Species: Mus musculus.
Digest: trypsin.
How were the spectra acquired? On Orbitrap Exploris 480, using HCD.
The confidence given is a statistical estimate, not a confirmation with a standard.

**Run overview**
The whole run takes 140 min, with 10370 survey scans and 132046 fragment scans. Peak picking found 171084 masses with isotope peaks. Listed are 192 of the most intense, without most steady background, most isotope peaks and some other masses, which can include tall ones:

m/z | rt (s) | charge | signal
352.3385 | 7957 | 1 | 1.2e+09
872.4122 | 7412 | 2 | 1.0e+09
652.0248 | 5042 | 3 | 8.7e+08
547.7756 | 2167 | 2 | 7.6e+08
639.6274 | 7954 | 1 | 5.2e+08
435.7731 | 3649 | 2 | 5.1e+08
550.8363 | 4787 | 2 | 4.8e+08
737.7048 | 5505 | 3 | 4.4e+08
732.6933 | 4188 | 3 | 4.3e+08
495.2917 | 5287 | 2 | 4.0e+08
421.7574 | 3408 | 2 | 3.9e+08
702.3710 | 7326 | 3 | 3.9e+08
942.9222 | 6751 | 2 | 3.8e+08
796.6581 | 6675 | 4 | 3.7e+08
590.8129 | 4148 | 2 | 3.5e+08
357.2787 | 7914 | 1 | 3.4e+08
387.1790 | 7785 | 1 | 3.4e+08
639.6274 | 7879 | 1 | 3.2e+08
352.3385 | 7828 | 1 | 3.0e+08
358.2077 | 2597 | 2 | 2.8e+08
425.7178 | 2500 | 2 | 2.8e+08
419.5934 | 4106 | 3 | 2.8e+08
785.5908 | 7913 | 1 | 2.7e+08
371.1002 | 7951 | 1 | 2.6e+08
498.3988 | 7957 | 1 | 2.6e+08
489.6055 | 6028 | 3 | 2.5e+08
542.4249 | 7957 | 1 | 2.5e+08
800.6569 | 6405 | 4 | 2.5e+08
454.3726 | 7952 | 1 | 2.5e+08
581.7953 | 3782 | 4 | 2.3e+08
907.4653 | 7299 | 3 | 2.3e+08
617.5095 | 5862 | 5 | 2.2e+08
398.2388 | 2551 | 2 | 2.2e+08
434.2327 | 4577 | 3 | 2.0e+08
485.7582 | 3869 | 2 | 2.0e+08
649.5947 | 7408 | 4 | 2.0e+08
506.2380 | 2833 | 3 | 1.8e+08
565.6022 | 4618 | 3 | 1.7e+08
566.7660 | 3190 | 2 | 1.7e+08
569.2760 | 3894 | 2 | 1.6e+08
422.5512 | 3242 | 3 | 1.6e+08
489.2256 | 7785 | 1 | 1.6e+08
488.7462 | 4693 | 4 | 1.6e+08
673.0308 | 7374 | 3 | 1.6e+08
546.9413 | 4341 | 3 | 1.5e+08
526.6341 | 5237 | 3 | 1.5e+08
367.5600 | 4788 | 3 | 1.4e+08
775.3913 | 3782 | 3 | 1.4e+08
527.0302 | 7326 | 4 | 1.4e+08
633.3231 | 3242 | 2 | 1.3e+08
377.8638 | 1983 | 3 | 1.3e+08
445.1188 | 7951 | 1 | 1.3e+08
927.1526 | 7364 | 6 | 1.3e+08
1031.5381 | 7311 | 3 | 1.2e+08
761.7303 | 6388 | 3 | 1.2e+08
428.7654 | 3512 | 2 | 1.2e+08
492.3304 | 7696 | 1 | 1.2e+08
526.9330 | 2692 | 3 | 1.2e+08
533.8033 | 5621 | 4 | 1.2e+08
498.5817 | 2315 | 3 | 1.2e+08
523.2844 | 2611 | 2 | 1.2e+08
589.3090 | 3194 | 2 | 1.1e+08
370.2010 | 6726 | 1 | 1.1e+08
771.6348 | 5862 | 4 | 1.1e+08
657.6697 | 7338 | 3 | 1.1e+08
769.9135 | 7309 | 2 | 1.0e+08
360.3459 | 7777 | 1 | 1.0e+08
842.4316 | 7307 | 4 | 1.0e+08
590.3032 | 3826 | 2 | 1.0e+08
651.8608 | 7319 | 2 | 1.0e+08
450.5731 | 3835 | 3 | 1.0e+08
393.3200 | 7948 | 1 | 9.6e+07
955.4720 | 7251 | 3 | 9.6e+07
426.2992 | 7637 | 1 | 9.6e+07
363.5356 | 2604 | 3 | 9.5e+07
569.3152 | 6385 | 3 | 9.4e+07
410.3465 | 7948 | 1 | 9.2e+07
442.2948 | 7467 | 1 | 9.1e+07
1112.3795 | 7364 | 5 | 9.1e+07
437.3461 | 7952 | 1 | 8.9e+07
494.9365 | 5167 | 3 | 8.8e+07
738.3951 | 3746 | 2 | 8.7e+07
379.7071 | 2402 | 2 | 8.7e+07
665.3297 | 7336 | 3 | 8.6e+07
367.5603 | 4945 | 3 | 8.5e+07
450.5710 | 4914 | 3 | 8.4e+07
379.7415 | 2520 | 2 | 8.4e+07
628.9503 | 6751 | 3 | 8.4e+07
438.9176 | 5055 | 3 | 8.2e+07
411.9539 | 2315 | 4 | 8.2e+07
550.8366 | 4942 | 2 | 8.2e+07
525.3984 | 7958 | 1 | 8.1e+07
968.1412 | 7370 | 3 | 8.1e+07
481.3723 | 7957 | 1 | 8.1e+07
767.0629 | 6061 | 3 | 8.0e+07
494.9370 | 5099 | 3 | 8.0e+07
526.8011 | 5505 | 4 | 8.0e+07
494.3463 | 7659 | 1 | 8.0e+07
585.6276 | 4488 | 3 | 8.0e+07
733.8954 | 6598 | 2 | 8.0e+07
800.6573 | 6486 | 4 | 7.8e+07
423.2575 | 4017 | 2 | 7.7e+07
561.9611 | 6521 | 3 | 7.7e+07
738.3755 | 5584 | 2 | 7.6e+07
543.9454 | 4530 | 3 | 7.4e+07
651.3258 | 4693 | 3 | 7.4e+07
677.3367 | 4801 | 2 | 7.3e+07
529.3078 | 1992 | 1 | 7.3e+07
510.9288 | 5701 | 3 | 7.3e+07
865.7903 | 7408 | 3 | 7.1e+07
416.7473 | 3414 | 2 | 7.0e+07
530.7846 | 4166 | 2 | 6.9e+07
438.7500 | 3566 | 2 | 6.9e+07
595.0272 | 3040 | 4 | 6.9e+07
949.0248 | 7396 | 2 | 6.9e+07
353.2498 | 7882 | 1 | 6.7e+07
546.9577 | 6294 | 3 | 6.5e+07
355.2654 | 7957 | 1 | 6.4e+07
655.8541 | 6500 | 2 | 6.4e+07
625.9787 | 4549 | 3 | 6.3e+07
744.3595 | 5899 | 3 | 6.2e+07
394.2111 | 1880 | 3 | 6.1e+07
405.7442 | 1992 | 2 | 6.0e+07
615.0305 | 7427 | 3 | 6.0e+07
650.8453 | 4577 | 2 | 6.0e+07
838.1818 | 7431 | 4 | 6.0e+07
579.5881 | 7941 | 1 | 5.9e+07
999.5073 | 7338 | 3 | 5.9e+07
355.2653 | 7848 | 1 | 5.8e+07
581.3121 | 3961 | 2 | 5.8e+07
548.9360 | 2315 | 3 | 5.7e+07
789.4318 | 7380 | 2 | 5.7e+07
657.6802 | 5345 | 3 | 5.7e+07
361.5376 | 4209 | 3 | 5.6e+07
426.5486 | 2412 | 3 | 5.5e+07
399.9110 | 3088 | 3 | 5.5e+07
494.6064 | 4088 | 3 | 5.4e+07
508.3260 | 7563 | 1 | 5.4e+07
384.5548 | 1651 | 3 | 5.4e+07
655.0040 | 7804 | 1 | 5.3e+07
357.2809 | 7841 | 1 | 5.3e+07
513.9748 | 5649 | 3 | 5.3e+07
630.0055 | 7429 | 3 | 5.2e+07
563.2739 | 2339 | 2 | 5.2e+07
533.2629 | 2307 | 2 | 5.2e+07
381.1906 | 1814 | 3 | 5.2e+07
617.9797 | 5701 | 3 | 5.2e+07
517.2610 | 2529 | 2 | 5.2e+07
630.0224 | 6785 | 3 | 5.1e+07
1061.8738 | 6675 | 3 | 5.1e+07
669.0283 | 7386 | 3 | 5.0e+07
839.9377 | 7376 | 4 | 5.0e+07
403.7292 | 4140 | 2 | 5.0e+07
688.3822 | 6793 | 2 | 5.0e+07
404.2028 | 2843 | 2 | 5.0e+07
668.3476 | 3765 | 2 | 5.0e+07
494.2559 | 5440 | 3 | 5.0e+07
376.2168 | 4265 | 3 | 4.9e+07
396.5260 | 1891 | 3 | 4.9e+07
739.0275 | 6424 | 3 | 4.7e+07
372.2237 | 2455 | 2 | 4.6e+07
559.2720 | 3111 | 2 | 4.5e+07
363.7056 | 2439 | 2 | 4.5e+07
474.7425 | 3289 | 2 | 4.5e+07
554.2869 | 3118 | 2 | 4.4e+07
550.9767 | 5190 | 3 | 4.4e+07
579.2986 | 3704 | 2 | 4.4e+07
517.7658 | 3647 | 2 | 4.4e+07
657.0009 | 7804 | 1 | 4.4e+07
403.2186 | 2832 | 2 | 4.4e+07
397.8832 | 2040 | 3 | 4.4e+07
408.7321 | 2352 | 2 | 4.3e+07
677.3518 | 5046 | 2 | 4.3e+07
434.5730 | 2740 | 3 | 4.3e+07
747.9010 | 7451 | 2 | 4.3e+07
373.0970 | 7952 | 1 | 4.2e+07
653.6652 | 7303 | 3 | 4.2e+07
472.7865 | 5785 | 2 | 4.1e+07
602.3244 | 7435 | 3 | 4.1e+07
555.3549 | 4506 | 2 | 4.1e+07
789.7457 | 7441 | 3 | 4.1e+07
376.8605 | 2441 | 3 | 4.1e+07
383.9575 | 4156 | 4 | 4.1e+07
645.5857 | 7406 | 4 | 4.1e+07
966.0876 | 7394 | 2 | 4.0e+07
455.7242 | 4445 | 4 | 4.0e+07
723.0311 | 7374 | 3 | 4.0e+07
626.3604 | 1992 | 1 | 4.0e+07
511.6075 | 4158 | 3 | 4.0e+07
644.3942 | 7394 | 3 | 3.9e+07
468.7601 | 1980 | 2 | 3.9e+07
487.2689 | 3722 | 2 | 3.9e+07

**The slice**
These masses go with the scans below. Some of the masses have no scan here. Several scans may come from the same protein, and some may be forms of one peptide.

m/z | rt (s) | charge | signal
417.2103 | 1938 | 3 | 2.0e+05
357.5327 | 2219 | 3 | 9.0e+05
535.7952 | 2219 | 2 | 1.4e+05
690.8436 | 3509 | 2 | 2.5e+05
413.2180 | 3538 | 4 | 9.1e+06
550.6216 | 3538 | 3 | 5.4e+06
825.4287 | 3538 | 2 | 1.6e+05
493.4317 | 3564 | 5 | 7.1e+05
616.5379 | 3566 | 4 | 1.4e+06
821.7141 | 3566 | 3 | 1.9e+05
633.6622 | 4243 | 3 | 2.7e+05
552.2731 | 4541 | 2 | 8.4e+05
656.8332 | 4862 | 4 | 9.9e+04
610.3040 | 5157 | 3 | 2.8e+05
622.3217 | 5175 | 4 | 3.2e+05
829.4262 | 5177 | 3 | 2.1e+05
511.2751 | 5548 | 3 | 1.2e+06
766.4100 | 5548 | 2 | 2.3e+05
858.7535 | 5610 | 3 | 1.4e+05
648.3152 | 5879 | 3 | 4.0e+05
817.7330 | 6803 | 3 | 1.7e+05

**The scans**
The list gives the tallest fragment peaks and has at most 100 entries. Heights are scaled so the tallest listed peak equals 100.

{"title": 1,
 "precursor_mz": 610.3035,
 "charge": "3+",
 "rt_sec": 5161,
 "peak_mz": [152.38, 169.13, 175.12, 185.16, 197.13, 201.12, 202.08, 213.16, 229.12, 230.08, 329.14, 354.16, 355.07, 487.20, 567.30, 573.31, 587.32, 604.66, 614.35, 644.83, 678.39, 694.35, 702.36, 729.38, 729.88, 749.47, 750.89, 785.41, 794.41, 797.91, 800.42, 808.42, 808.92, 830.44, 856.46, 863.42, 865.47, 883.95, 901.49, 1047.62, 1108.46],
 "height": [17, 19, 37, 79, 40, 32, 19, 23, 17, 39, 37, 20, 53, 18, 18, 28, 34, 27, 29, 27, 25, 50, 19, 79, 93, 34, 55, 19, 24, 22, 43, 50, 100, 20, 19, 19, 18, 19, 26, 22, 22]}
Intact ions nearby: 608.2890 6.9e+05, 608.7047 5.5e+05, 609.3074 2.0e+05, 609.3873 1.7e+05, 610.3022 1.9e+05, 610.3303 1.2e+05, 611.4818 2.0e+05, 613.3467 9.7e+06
Shortlist:
1) NDVIEEDLAKEVQNGR - secure
From: PAN2-PAN3 deadenylation complex subunit Pan3 (Pan3, Q640Q5)
Assignments:
y1+	175.12
a2+	202.08
b2+	230.08
b3+	329.14
y5+	573.31
y12++	694.35
y6+	702.36
y13++	750.89
y14++	800.42
y7+	830.44
y8+	901.49

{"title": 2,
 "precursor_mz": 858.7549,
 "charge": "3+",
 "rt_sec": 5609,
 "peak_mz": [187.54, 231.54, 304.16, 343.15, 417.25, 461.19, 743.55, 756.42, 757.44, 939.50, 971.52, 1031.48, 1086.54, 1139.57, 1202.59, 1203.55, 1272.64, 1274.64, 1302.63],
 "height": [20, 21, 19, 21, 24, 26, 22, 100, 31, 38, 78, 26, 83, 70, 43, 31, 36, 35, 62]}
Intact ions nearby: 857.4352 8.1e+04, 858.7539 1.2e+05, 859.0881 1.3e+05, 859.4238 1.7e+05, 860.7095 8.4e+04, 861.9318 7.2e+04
Shortlist:
1) AVTELGRPDAEYWN(deam)SQPEILER - probable
From: H-2 class II histocompatibility antigen, A beta chain (H2-Ab1, P14483)
Assignments:
y2+	304.16
y3+	417.25
y6+	756.42
b9+	939.50
y8+	971.52
y9+	1086.54
b11+	1139.57
y20++	1202.59
y10+	1272.64
b12+	1302.63

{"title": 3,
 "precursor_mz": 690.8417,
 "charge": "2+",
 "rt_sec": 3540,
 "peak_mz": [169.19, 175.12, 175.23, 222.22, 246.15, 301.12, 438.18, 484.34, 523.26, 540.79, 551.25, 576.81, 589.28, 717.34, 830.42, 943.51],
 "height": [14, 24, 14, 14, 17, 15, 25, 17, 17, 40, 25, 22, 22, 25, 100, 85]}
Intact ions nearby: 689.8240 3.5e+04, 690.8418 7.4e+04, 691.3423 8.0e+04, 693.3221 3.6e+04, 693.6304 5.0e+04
Shortlist:
1) NDAHLLQYNHR - secure
From: Galectin-3 (Lgals3, P16110)
Assignments:
y1+	175.12
b3+	301.12
b4+	438.18
a5+	523.26
y8++	540.79
b5+	551.25
y4+	589.28
y5+	717.34
y6+	830.42
y7+	943.51

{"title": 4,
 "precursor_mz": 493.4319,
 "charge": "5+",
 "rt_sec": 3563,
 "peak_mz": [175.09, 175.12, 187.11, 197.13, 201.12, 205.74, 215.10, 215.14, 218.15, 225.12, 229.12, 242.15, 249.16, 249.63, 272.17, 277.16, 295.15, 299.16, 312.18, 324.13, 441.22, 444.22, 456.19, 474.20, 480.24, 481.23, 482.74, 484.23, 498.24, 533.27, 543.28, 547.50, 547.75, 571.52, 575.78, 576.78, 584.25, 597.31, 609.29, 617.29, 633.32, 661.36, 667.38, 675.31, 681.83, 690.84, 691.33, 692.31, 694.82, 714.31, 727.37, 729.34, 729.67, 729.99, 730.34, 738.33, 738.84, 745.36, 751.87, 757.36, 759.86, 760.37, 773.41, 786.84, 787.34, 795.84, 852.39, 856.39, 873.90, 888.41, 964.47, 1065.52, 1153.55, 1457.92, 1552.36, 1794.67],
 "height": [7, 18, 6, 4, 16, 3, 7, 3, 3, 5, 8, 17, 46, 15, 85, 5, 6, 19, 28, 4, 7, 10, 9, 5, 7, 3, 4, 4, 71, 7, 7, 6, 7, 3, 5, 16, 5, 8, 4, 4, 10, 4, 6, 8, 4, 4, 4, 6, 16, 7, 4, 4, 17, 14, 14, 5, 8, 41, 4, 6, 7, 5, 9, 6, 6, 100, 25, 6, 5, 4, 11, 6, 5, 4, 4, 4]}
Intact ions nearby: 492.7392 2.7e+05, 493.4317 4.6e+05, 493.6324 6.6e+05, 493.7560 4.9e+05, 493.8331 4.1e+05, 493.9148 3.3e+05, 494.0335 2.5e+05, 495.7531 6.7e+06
Shortlist:
1) YIYNREEYVRYDSDVGEHR - probable
From: H-2 class II histocompatibility antigen, A beta chain (H2-Ab1, P14483)
Assignments:
y1+	175.12
a2+	249.16
y4++	249.63
b2+	277.16
y2-NH3+	295.15
y5++	299.16
y2+	312.18
internal GEH	324.13
y3+	441.22
y4+	498.24
y5+	597.31
y10++	617.29
y16+++	675.31
y17+++	729.67

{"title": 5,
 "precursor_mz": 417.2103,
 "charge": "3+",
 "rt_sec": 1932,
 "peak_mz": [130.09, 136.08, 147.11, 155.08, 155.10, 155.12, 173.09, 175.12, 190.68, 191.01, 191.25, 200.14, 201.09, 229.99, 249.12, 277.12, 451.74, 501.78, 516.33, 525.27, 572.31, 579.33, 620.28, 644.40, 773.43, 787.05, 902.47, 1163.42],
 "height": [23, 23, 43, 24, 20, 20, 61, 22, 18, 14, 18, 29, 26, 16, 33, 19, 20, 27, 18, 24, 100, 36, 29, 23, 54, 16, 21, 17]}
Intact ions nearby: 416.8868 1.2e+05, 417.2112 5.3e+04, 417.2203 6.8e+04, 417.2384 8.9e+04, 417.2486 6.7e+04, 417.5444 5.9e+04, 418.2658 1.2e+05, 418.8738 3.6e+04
Shortlist:
1) AEFEEQNVRK - secure
From: CGG triplet repeat-binding protein 1 (Cggbp1, Q8BHG9)
Assignments:
y1-NH3+	130.09
y1+	147.11
a2+	173.09
b2+	201.09
y7++	451.74
y4+	516.33
y8++	525.27
y6+	773.43
y7+	902.47

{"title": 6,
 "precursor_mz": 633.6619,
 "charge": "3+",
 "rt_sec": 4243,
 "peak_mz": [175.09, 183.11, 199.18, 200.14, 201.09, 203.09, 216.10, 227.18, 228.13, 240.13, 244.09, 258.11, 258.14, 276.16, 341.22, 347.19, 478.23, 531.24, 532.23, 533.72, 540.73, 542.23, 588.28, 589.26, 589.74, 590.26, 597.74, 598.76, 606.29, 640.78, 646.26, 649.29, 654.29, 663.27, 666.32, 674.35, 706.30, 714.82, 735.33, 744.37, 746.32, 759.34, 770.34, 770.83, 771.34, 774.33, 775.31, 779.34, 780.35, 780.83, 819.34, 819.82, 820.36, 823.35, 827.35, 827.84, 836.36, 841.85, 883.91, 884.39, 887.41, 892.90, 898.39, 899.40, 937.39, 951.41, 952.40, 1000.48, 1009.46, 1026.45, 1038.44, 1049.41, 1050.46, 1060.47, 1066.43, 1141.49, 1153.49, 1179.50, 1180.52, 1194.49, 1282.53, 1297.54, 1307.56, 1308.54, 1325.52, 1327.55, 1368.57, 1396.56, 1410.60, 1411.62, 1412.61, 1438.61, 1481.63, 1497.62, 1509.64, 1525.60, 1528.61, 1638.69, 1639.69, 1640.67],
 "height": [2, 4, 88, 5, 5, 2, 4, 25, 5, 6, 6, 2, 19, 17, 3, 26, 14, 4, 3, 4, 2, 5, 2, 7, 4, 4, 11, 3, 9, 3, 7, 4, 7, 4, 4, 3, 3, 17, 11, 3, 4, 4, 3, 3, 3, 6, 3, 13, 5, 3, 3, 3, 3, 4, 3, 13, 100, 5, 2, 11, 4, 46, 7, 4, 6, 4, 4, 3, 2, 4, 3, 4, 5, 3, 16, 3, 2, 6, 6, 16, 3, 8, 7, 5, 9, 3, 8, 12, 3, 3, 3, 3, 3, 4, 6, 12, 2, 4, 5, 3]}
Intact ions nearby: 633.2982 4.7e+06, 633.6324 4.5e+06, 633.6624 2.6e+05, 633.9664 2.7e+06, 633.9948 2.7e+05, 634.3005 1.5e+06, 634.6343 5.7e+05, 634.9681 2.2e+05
Shortlist:
1) QVIAGVGTLEQEHAQYR - probable
From: Ras GTPase-activating protein 3 (Rasa3, Q60790)
Assignments:
a2+	200.14
b2+	228.13
b3+	341.22
y11++	666.32
y13++	744.37
Likely also present: ILNEMRDQYEQMAEK/3 at m/z 633.30, with b2+ 227.18, y2+ 276.16, y3+ 347.19, y4+ 478.23, y5+ 606.29, y6+ 735.33, y8+ 1026.45, y9+ 1141.49

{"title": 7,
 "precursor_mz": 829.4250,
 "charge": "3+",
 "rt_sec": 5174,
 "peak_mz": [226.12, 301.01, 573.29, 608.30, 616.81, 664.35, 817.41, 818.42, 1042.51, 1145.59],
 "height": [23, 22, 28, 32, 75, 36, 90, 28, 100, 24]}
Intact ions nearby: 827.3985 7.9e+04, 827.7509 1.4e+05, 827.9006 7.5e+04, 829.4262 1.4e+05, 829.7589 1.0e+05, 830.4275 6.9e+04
Shortlist:
1) KENFYNIHVSLVPQPSATGEQK - uncertain
From: CTP synthase 2 (Ctps2, P70303), if the peptide is right
Assignments:
internal PQ	226.12
b9++	573.29
b10-NH3++	608.30
b10++	616.81
b11-H2O++	664.35
y8+	817.41
y10+	1042.51
b9+	1145.59

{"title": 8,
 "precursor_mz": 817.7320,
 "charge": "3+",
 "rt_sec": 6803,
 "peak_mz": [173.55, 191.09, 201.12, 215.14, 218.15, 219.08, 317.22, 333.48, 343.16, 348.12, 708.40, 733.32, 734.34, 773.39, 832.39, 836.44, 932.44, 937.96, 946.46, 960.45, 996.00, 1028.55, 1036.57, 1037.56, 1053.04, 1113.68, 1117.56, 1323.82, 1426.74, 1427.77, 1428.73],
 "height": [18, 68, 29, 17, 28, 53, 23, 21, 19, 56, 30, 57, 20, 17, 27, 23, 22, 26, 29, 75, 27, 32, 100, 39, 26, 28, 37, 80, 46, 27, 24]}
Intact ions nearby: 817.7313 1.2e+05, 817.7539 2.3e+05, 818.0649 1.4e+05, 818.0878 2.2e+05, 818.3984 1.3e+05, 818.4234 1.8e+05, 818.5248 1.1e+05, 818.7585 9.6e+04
Shortlist:
1) SMELVQAEHPDWPETLVEAAAK - probable
From: Hyaluronidase-1 (Hyal1, Q91ZJ9)
Assignments:
a2+	191.09
y2-NH3+	201.12
y2+	218.15
b2+	219.08
internal EAAA	343.16
b3+	348.12
y14-H2O++	773.39
b16++	932.44
y17-NH3++	937.96
y17++	946.46
y18++	996.00
y10+	1028.55
y13+	1426.74

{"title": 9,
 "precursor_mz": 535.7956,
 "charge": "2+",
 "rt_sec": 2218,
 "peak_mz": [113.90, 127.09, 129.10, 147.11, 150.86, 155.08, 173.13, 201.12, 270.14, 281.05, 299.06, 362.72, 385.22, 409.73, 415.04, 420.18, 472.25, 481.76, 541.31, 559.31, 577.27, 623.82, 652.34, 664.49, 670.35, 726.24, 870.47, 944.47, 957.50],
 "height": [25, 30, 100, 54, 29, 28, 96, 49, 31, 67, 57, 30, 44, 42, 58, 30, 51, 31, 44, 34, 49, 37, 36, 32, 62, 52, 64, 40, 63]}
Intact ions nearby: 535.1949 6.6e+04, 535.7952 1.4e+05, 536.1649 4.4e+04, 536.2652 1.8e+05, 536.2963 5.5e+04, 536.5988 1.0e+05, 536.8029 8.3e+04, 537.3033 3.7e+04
Shortlist:
1) LSSLEGVHTK - secure
From: Nischarin (Nisch, Q80TM9)
Assignments:
y1-H2O+	129.10
y1+	147.11
a2+	173.13
b2+	201.12
b3-H2O+	270.14
y3+	385.22
y5+	541.31
y6-H2O+	652.34
y6+	670.35
y8+	870.47
y9+	957.50

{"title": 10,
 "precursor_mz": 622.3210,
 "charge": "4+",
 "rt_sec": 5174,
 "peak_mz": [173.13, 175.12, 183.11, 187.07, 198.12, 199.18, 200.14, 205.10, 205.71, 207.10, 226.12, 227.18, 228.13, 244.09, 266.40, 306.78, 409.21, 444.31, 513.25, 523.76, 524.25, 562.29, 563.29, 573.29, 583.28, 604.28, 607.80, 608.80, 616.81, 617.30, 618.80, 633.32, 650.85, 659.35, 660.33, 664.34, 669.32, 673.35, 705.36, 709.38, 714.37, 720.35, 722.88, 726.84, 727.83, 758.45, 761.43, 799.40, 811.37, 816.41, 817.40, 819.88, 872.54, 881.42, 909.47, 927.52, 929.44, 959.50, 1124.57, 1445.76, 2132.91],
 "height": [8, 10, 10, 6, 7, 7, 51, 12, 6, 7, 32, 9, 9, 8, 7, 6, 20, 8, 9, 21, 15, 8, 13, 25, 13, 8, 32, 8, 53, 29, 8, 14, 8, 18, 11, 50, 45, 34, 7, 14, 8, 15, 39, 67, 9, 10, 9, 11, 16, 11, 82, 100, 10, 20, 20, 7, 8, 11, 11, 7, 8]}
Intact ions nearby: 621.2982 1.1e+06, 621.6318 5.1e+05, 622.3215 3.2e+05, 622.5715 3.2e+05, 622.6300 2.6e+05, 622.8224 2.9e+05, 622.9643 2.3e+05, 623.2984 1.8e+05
Shortlist:
1) KENFYNIHVSLVPQPSATGEQK - probable
From: CTP synthase 2 (Ctps2, P70303)
Assignments:
y8++	409.21
y10-NH3++	513.25
b8++	523.76
y5+	562.29
b9++	573.29
b10-H2O++	607.80
b10++	616.81
y6+	633.32
b11-H2O++	664.34
b11++	673.35
b12-NH3++	714.37
y7+	720.35
b12++	722.88
y8-H2O+	799.40
y8+	817.40
y11-NH3+	1124.57

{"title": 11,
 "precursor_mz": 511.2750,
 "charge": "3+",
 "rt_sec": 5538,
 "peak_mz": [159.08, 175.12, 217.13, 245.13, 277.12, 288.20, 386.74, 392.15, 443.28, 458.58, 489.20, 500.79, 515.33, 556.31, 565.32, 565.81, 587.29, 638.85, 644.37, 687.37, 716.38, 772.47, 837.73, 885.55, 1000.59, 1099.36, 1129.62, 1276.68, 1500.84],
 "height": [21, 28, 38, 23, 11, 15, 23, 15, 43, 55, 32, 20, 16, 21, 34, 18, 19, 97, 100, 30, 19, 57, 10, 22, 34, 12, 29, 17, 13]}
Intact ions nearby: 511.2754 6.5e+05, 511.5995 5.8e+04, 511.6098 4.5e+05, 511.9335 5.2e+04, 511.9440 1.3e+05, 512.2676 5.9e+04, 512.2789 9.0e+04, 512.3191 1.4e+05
Shortlist:
1) TGPFEDLKENLIR - secure
From: Tyrosine-protein kinase SYK (Syk, P48025)
Assignments:
b2+	159.08
y1+	175.12
internal PF-CO	217.13
internal PF	245.13
internal FE	277.12
y2+	288.20
y6++	386.74
internal FED	392.15
y7++	443.28
y11+++	458.58
internal PFED	489.20
y8++	500.79
y4+	515.33
y9-H2O++	556.31
y9++	565.32
y10++	638.85
y5+	644.37
y11++	687.37
y6+	772.47
y7+	885.55
y8+	1000.59
y9+	1129.62
y10+	1276.68

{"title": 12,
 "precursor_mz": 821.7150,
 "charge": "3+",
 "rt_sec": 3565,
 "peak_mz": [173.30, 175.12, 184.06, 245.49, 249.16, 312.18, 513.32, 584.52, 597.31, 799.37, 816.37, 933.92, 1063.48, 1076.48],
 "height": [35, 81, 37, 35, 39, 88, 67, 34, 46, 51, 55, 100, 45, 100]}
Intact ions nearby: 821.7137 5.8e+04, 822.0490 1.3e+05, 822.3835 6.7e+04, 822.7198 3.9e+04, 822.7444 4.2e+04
Same neutral mass as scan 4, at another charge and at about the same time. Shared peaks include scan 4's y1+, y2+ and y5+.
Shortlist:
1) YIYNREEYVRYDSDVGEHR - uncertain
From: H-2 class II histocompatibility antigen, A beta chain (H2-Ab1, P14483), if the peptide is right
Assignments:
y1+	175.12
a2+	249.16
y2+	312.18
y5+	597.31
y7+	799.37
b14++	933.92
b17++	1076.48

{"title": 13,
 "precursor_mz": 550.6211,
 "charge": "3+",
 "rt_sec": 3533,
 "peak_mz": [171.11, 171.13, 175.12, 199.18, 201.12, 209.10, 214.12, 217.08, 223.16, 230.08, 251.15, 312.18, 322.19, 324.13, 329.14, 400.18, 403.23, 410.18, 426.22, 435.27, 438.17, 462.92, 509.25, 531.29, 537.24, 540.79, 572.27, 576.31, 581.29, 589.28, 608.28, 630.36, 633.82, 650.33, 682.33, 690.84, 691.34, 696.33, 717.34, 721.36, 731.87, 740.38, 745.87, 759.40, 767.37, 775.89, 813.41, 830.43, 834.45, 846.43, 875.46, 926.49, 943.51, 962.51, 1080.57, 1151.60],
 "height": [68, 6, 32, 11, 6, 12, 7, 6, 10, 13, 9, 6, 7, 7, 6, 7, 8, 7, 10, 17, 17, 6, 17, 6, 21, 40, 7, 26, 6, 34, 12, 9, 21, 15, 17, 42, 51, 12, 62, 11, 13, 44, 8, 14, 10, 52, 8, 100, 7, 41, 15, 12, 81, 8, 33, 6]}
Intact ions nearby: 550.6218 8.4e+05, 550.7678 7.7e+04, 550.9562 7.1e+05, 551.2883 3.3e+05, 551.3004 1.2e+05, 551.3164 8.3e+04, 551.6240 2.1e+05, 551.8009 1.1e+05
Compared with scan 3, the neutral mass is about 269.17 Da heavier. Recurring here: that scan's y1+, y4+, y5+, y6+, y7+ and y8++.
Shortlist:
1) VAVNDAHLLQYNHR - secure
From: Galectin-3 (Lgals3, P16110)
Assignments:
b2+	171.11
y1+	175.12
internal AH	209.10
internal VN	214.12
internal HL-CO	223.16
internal ND	230.08
internal HL	251.15
y2+	312.18
internal AHL	322.19
internal VND	329.14
internal AVND	400.18
y3+	426.22
internal AHLL	435.27
internal NDAH	438.17
b10++	531.29
y8++	540.79
y9++	576.31
y4+	589.28
y10++	633.82
y11-NH3++	682.33
y11++	690.84
y11++ 13C	691.34
y5+	717.34
y12-NH3++	731.87
y12++	740.38
y13-NH3++	767.37
y13++	775.89
y6-NH3+	813.41
y6+	830.43
y7-NH3+	926.49
y7+	943.51
y8+	1080.57
y9+	1151.60

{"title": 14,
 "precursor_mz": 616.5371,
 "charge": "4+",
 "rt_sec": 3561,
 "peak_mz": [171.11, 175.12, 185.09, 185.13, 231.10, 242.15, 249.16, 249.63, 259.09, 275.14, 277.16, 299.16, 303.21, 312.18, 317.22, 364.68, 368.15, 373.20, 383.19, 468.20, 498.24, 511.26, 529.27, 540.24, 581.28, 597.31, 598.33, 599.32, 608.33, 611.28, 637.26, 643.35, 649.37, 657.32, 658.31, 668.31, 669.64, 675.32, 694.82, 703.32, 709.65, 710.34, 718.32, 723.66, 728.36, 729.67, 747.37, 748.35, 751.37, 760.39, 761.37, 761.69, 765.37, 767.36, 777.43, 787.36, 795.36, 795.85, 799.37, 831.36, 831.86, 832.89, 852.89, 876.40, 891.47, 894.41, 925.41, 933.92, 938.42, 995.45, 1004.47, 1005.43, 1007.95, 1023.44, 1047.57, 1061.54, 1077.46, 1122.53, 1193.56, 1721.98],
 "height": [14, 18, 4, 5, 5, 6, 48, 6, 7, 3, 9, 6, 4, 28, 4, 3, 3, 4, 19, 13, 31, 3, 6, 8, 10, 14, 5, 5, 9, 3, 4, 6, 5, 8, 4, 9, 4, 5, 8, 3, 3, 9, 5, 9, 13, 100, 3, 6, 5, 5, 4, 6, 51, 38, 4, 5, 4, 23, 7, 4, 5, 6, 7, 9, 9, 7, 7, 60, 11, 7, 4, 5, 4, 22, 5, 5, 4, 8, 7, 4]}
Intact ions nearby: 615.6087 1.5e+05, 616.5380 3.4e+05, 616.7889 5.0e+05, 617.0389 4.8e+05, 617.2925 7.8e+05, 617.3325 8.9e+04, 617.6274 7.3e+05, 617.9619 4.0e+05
The same neutral mass as scan 4, at another charge and at about the same time. Recurring here: that scan's y1+, y2+, y4+, y4++, y5+, y5++, y16+++ and y17+++.
Shortlist:
1) YIYNREEYVRYDSDVGEHR - secure
From: H-2 class II histocompatibility antigen, A beta chain (H2-Ab1, P14483)
Assignments:
y1+	175.12
internal EE-CO	231.10
a2+	249.16
y4++	249.63
internal EE	259.09
b2+	277.16
y5++	299.16
y2+	312.18
y4+	498.24
y5+	597.31
y11-NH3++	658.31
y16+++	675.32
y17+++	729.67
y12++	748.35
y18+++	767.36
y7+	799.37
b12++	832.89
b13++	876.40
b14-NH3++	925.41
b14++	933.92
y9+	1077.46

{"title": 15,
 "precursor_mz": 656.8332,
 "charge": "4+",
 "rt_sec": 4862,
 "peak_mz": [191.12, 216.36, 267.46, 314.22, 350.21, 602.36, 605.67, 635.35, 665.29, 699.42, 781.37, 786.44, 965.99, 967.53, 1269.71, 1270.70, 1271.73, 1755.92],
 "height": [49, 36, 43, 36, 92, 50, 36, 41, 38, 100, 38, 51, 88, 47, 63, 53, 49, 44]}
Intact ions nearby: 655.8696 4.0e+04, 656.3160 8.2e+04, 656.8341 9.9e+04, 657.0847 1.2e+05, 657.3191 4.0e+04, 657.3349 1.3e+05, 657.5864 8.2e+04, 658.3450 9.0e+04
Shortlist:
1) IGAQMGHPGSPNAHPVTWSPGGIISR - uncertain
From: Tyrosine-protein kinase SYK (Syk, P48025), if the peptide is right
Assignments:
y7++	350.21
y6+	602.36
y12++	635.35
y7+	699.42
y8+	786.44
y12+	1269.71

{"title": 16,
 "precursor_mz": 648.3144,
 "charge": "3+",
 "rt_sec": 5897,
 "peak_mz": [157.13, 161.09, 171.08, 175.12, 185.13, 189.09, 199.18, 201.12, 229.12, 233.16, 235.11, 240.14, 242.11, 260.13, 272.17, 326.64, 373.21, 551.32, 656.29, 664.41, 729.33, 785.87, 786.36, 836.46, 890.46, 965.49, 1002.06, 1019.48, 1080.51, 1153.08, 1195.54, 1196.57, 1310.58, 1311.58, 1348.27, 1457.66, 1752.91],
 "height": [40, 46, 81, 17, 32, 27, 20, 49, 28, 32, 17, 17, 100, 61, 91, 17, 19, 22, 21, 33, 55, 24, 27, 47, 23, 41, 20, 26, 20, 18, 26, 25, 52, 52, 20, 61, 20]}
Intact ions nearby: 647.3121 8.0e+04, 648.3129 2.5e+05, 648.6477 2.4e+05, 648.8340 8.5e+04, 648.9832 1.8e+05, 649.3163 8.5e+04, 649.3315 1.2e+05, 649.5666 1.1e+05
Shortlist:
1) STAIIFDDDEGDLFKEK - secure
From: WASH complex subunit 2 (Washc2, Q6PGL7)
Assignments:
internal AI-CO	157.13
a2+	161.09
b2-H2O+	171.08
internal AI	185.13
b2+	189.09
internal DL-CO	201.12
internal DL	229.12
b3-H2O+	242.11
b3+	260.13
b4+	373.21
y4+	551.32
y5+	664.41
y12++	729.33
y13++	785.87
y7+	836.46
y8+	965.49
y9+	1080.51
y10+	1195.54
y11+	1310.58
y11+ 13C	1311.58
y12+	1457.66

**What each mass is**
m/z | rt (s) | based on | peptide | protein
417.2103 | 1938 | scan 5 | AEFEEQNVRK | Cggbp1
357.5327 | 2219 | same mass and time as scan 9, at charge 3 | LSSLEGVHTK | Nisch
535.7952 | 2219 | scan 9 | LSSLEGVHTK | Nisch
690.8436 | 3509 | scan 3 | NDAHLLQYNHR | Lgals3
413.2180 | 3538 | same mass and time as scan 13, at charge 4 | VAVNDAHLLQYNHR | Lgals3
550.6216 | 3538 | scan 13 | VAVNDAHLLQYNHR | Lgals3
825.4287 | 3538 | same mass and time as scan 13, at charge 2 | VAVNDAHLLQYNHR | Lgals3
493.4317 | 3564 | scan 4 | YIYNREEYVRYDSDVGEHR | H2-Ab1
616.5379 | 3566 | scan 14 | YIYNREEYVRYDSDVGEHR | H2-Ab1
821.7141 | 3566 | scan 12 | YIYNREEYVRYDSDVGEHR (uncertain) | H2-Ab1, if the peptide is right
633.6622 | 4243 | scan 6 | QVIAGVGTLEQEHAQYR | Rasa3
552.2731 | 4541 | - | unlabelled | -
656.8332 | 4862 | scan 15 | IGAQMGHPGSPNAHPVTWSPGGIISR (uncertain) | Syk, if the peptide is right
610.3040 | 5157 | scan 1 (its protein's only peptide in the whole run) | NDVIEEDLAKEVQNGR | Pan3 (rests on one peptide)
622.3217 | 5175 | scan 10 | KENFYNIHVSLVPQPSATGEQK | Ctps2
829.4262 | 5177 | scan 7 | KENFYNIHVSLVPQPSATGEQK (uncertain) | Ctps2, if the peptide is right
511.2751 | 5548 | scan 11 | TGPFEDLKENLIR | Syk
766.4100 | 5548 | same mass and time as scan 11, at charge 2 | TGPFEDLKENLIR | Syk
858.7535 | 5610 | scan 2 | AVTELGRPDAEYWN(deam)SQPEILER | H2-Ab1
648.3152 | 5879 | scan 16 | STAIIFDDDEGDLFKEK | Washc2
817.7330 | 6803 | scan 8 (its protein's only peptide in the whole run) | SMELVQAEHPDWPETLVEAAAK | Hyal1 (rests on one peptide)

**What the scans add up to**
- Scans 2, 4 and 14: 2 peptides of H-2 class II histocompatibility antigen, A beta chain (H2-Ab1, P14483). These scans cover residues 57-97 of its 265 residues. Scan 12 may belong here too.
- Scans 3 and 13: 2 peptides of Galectin-3 (Lgals3, P16110). These scans cover residues 225-238 of its 264 residues.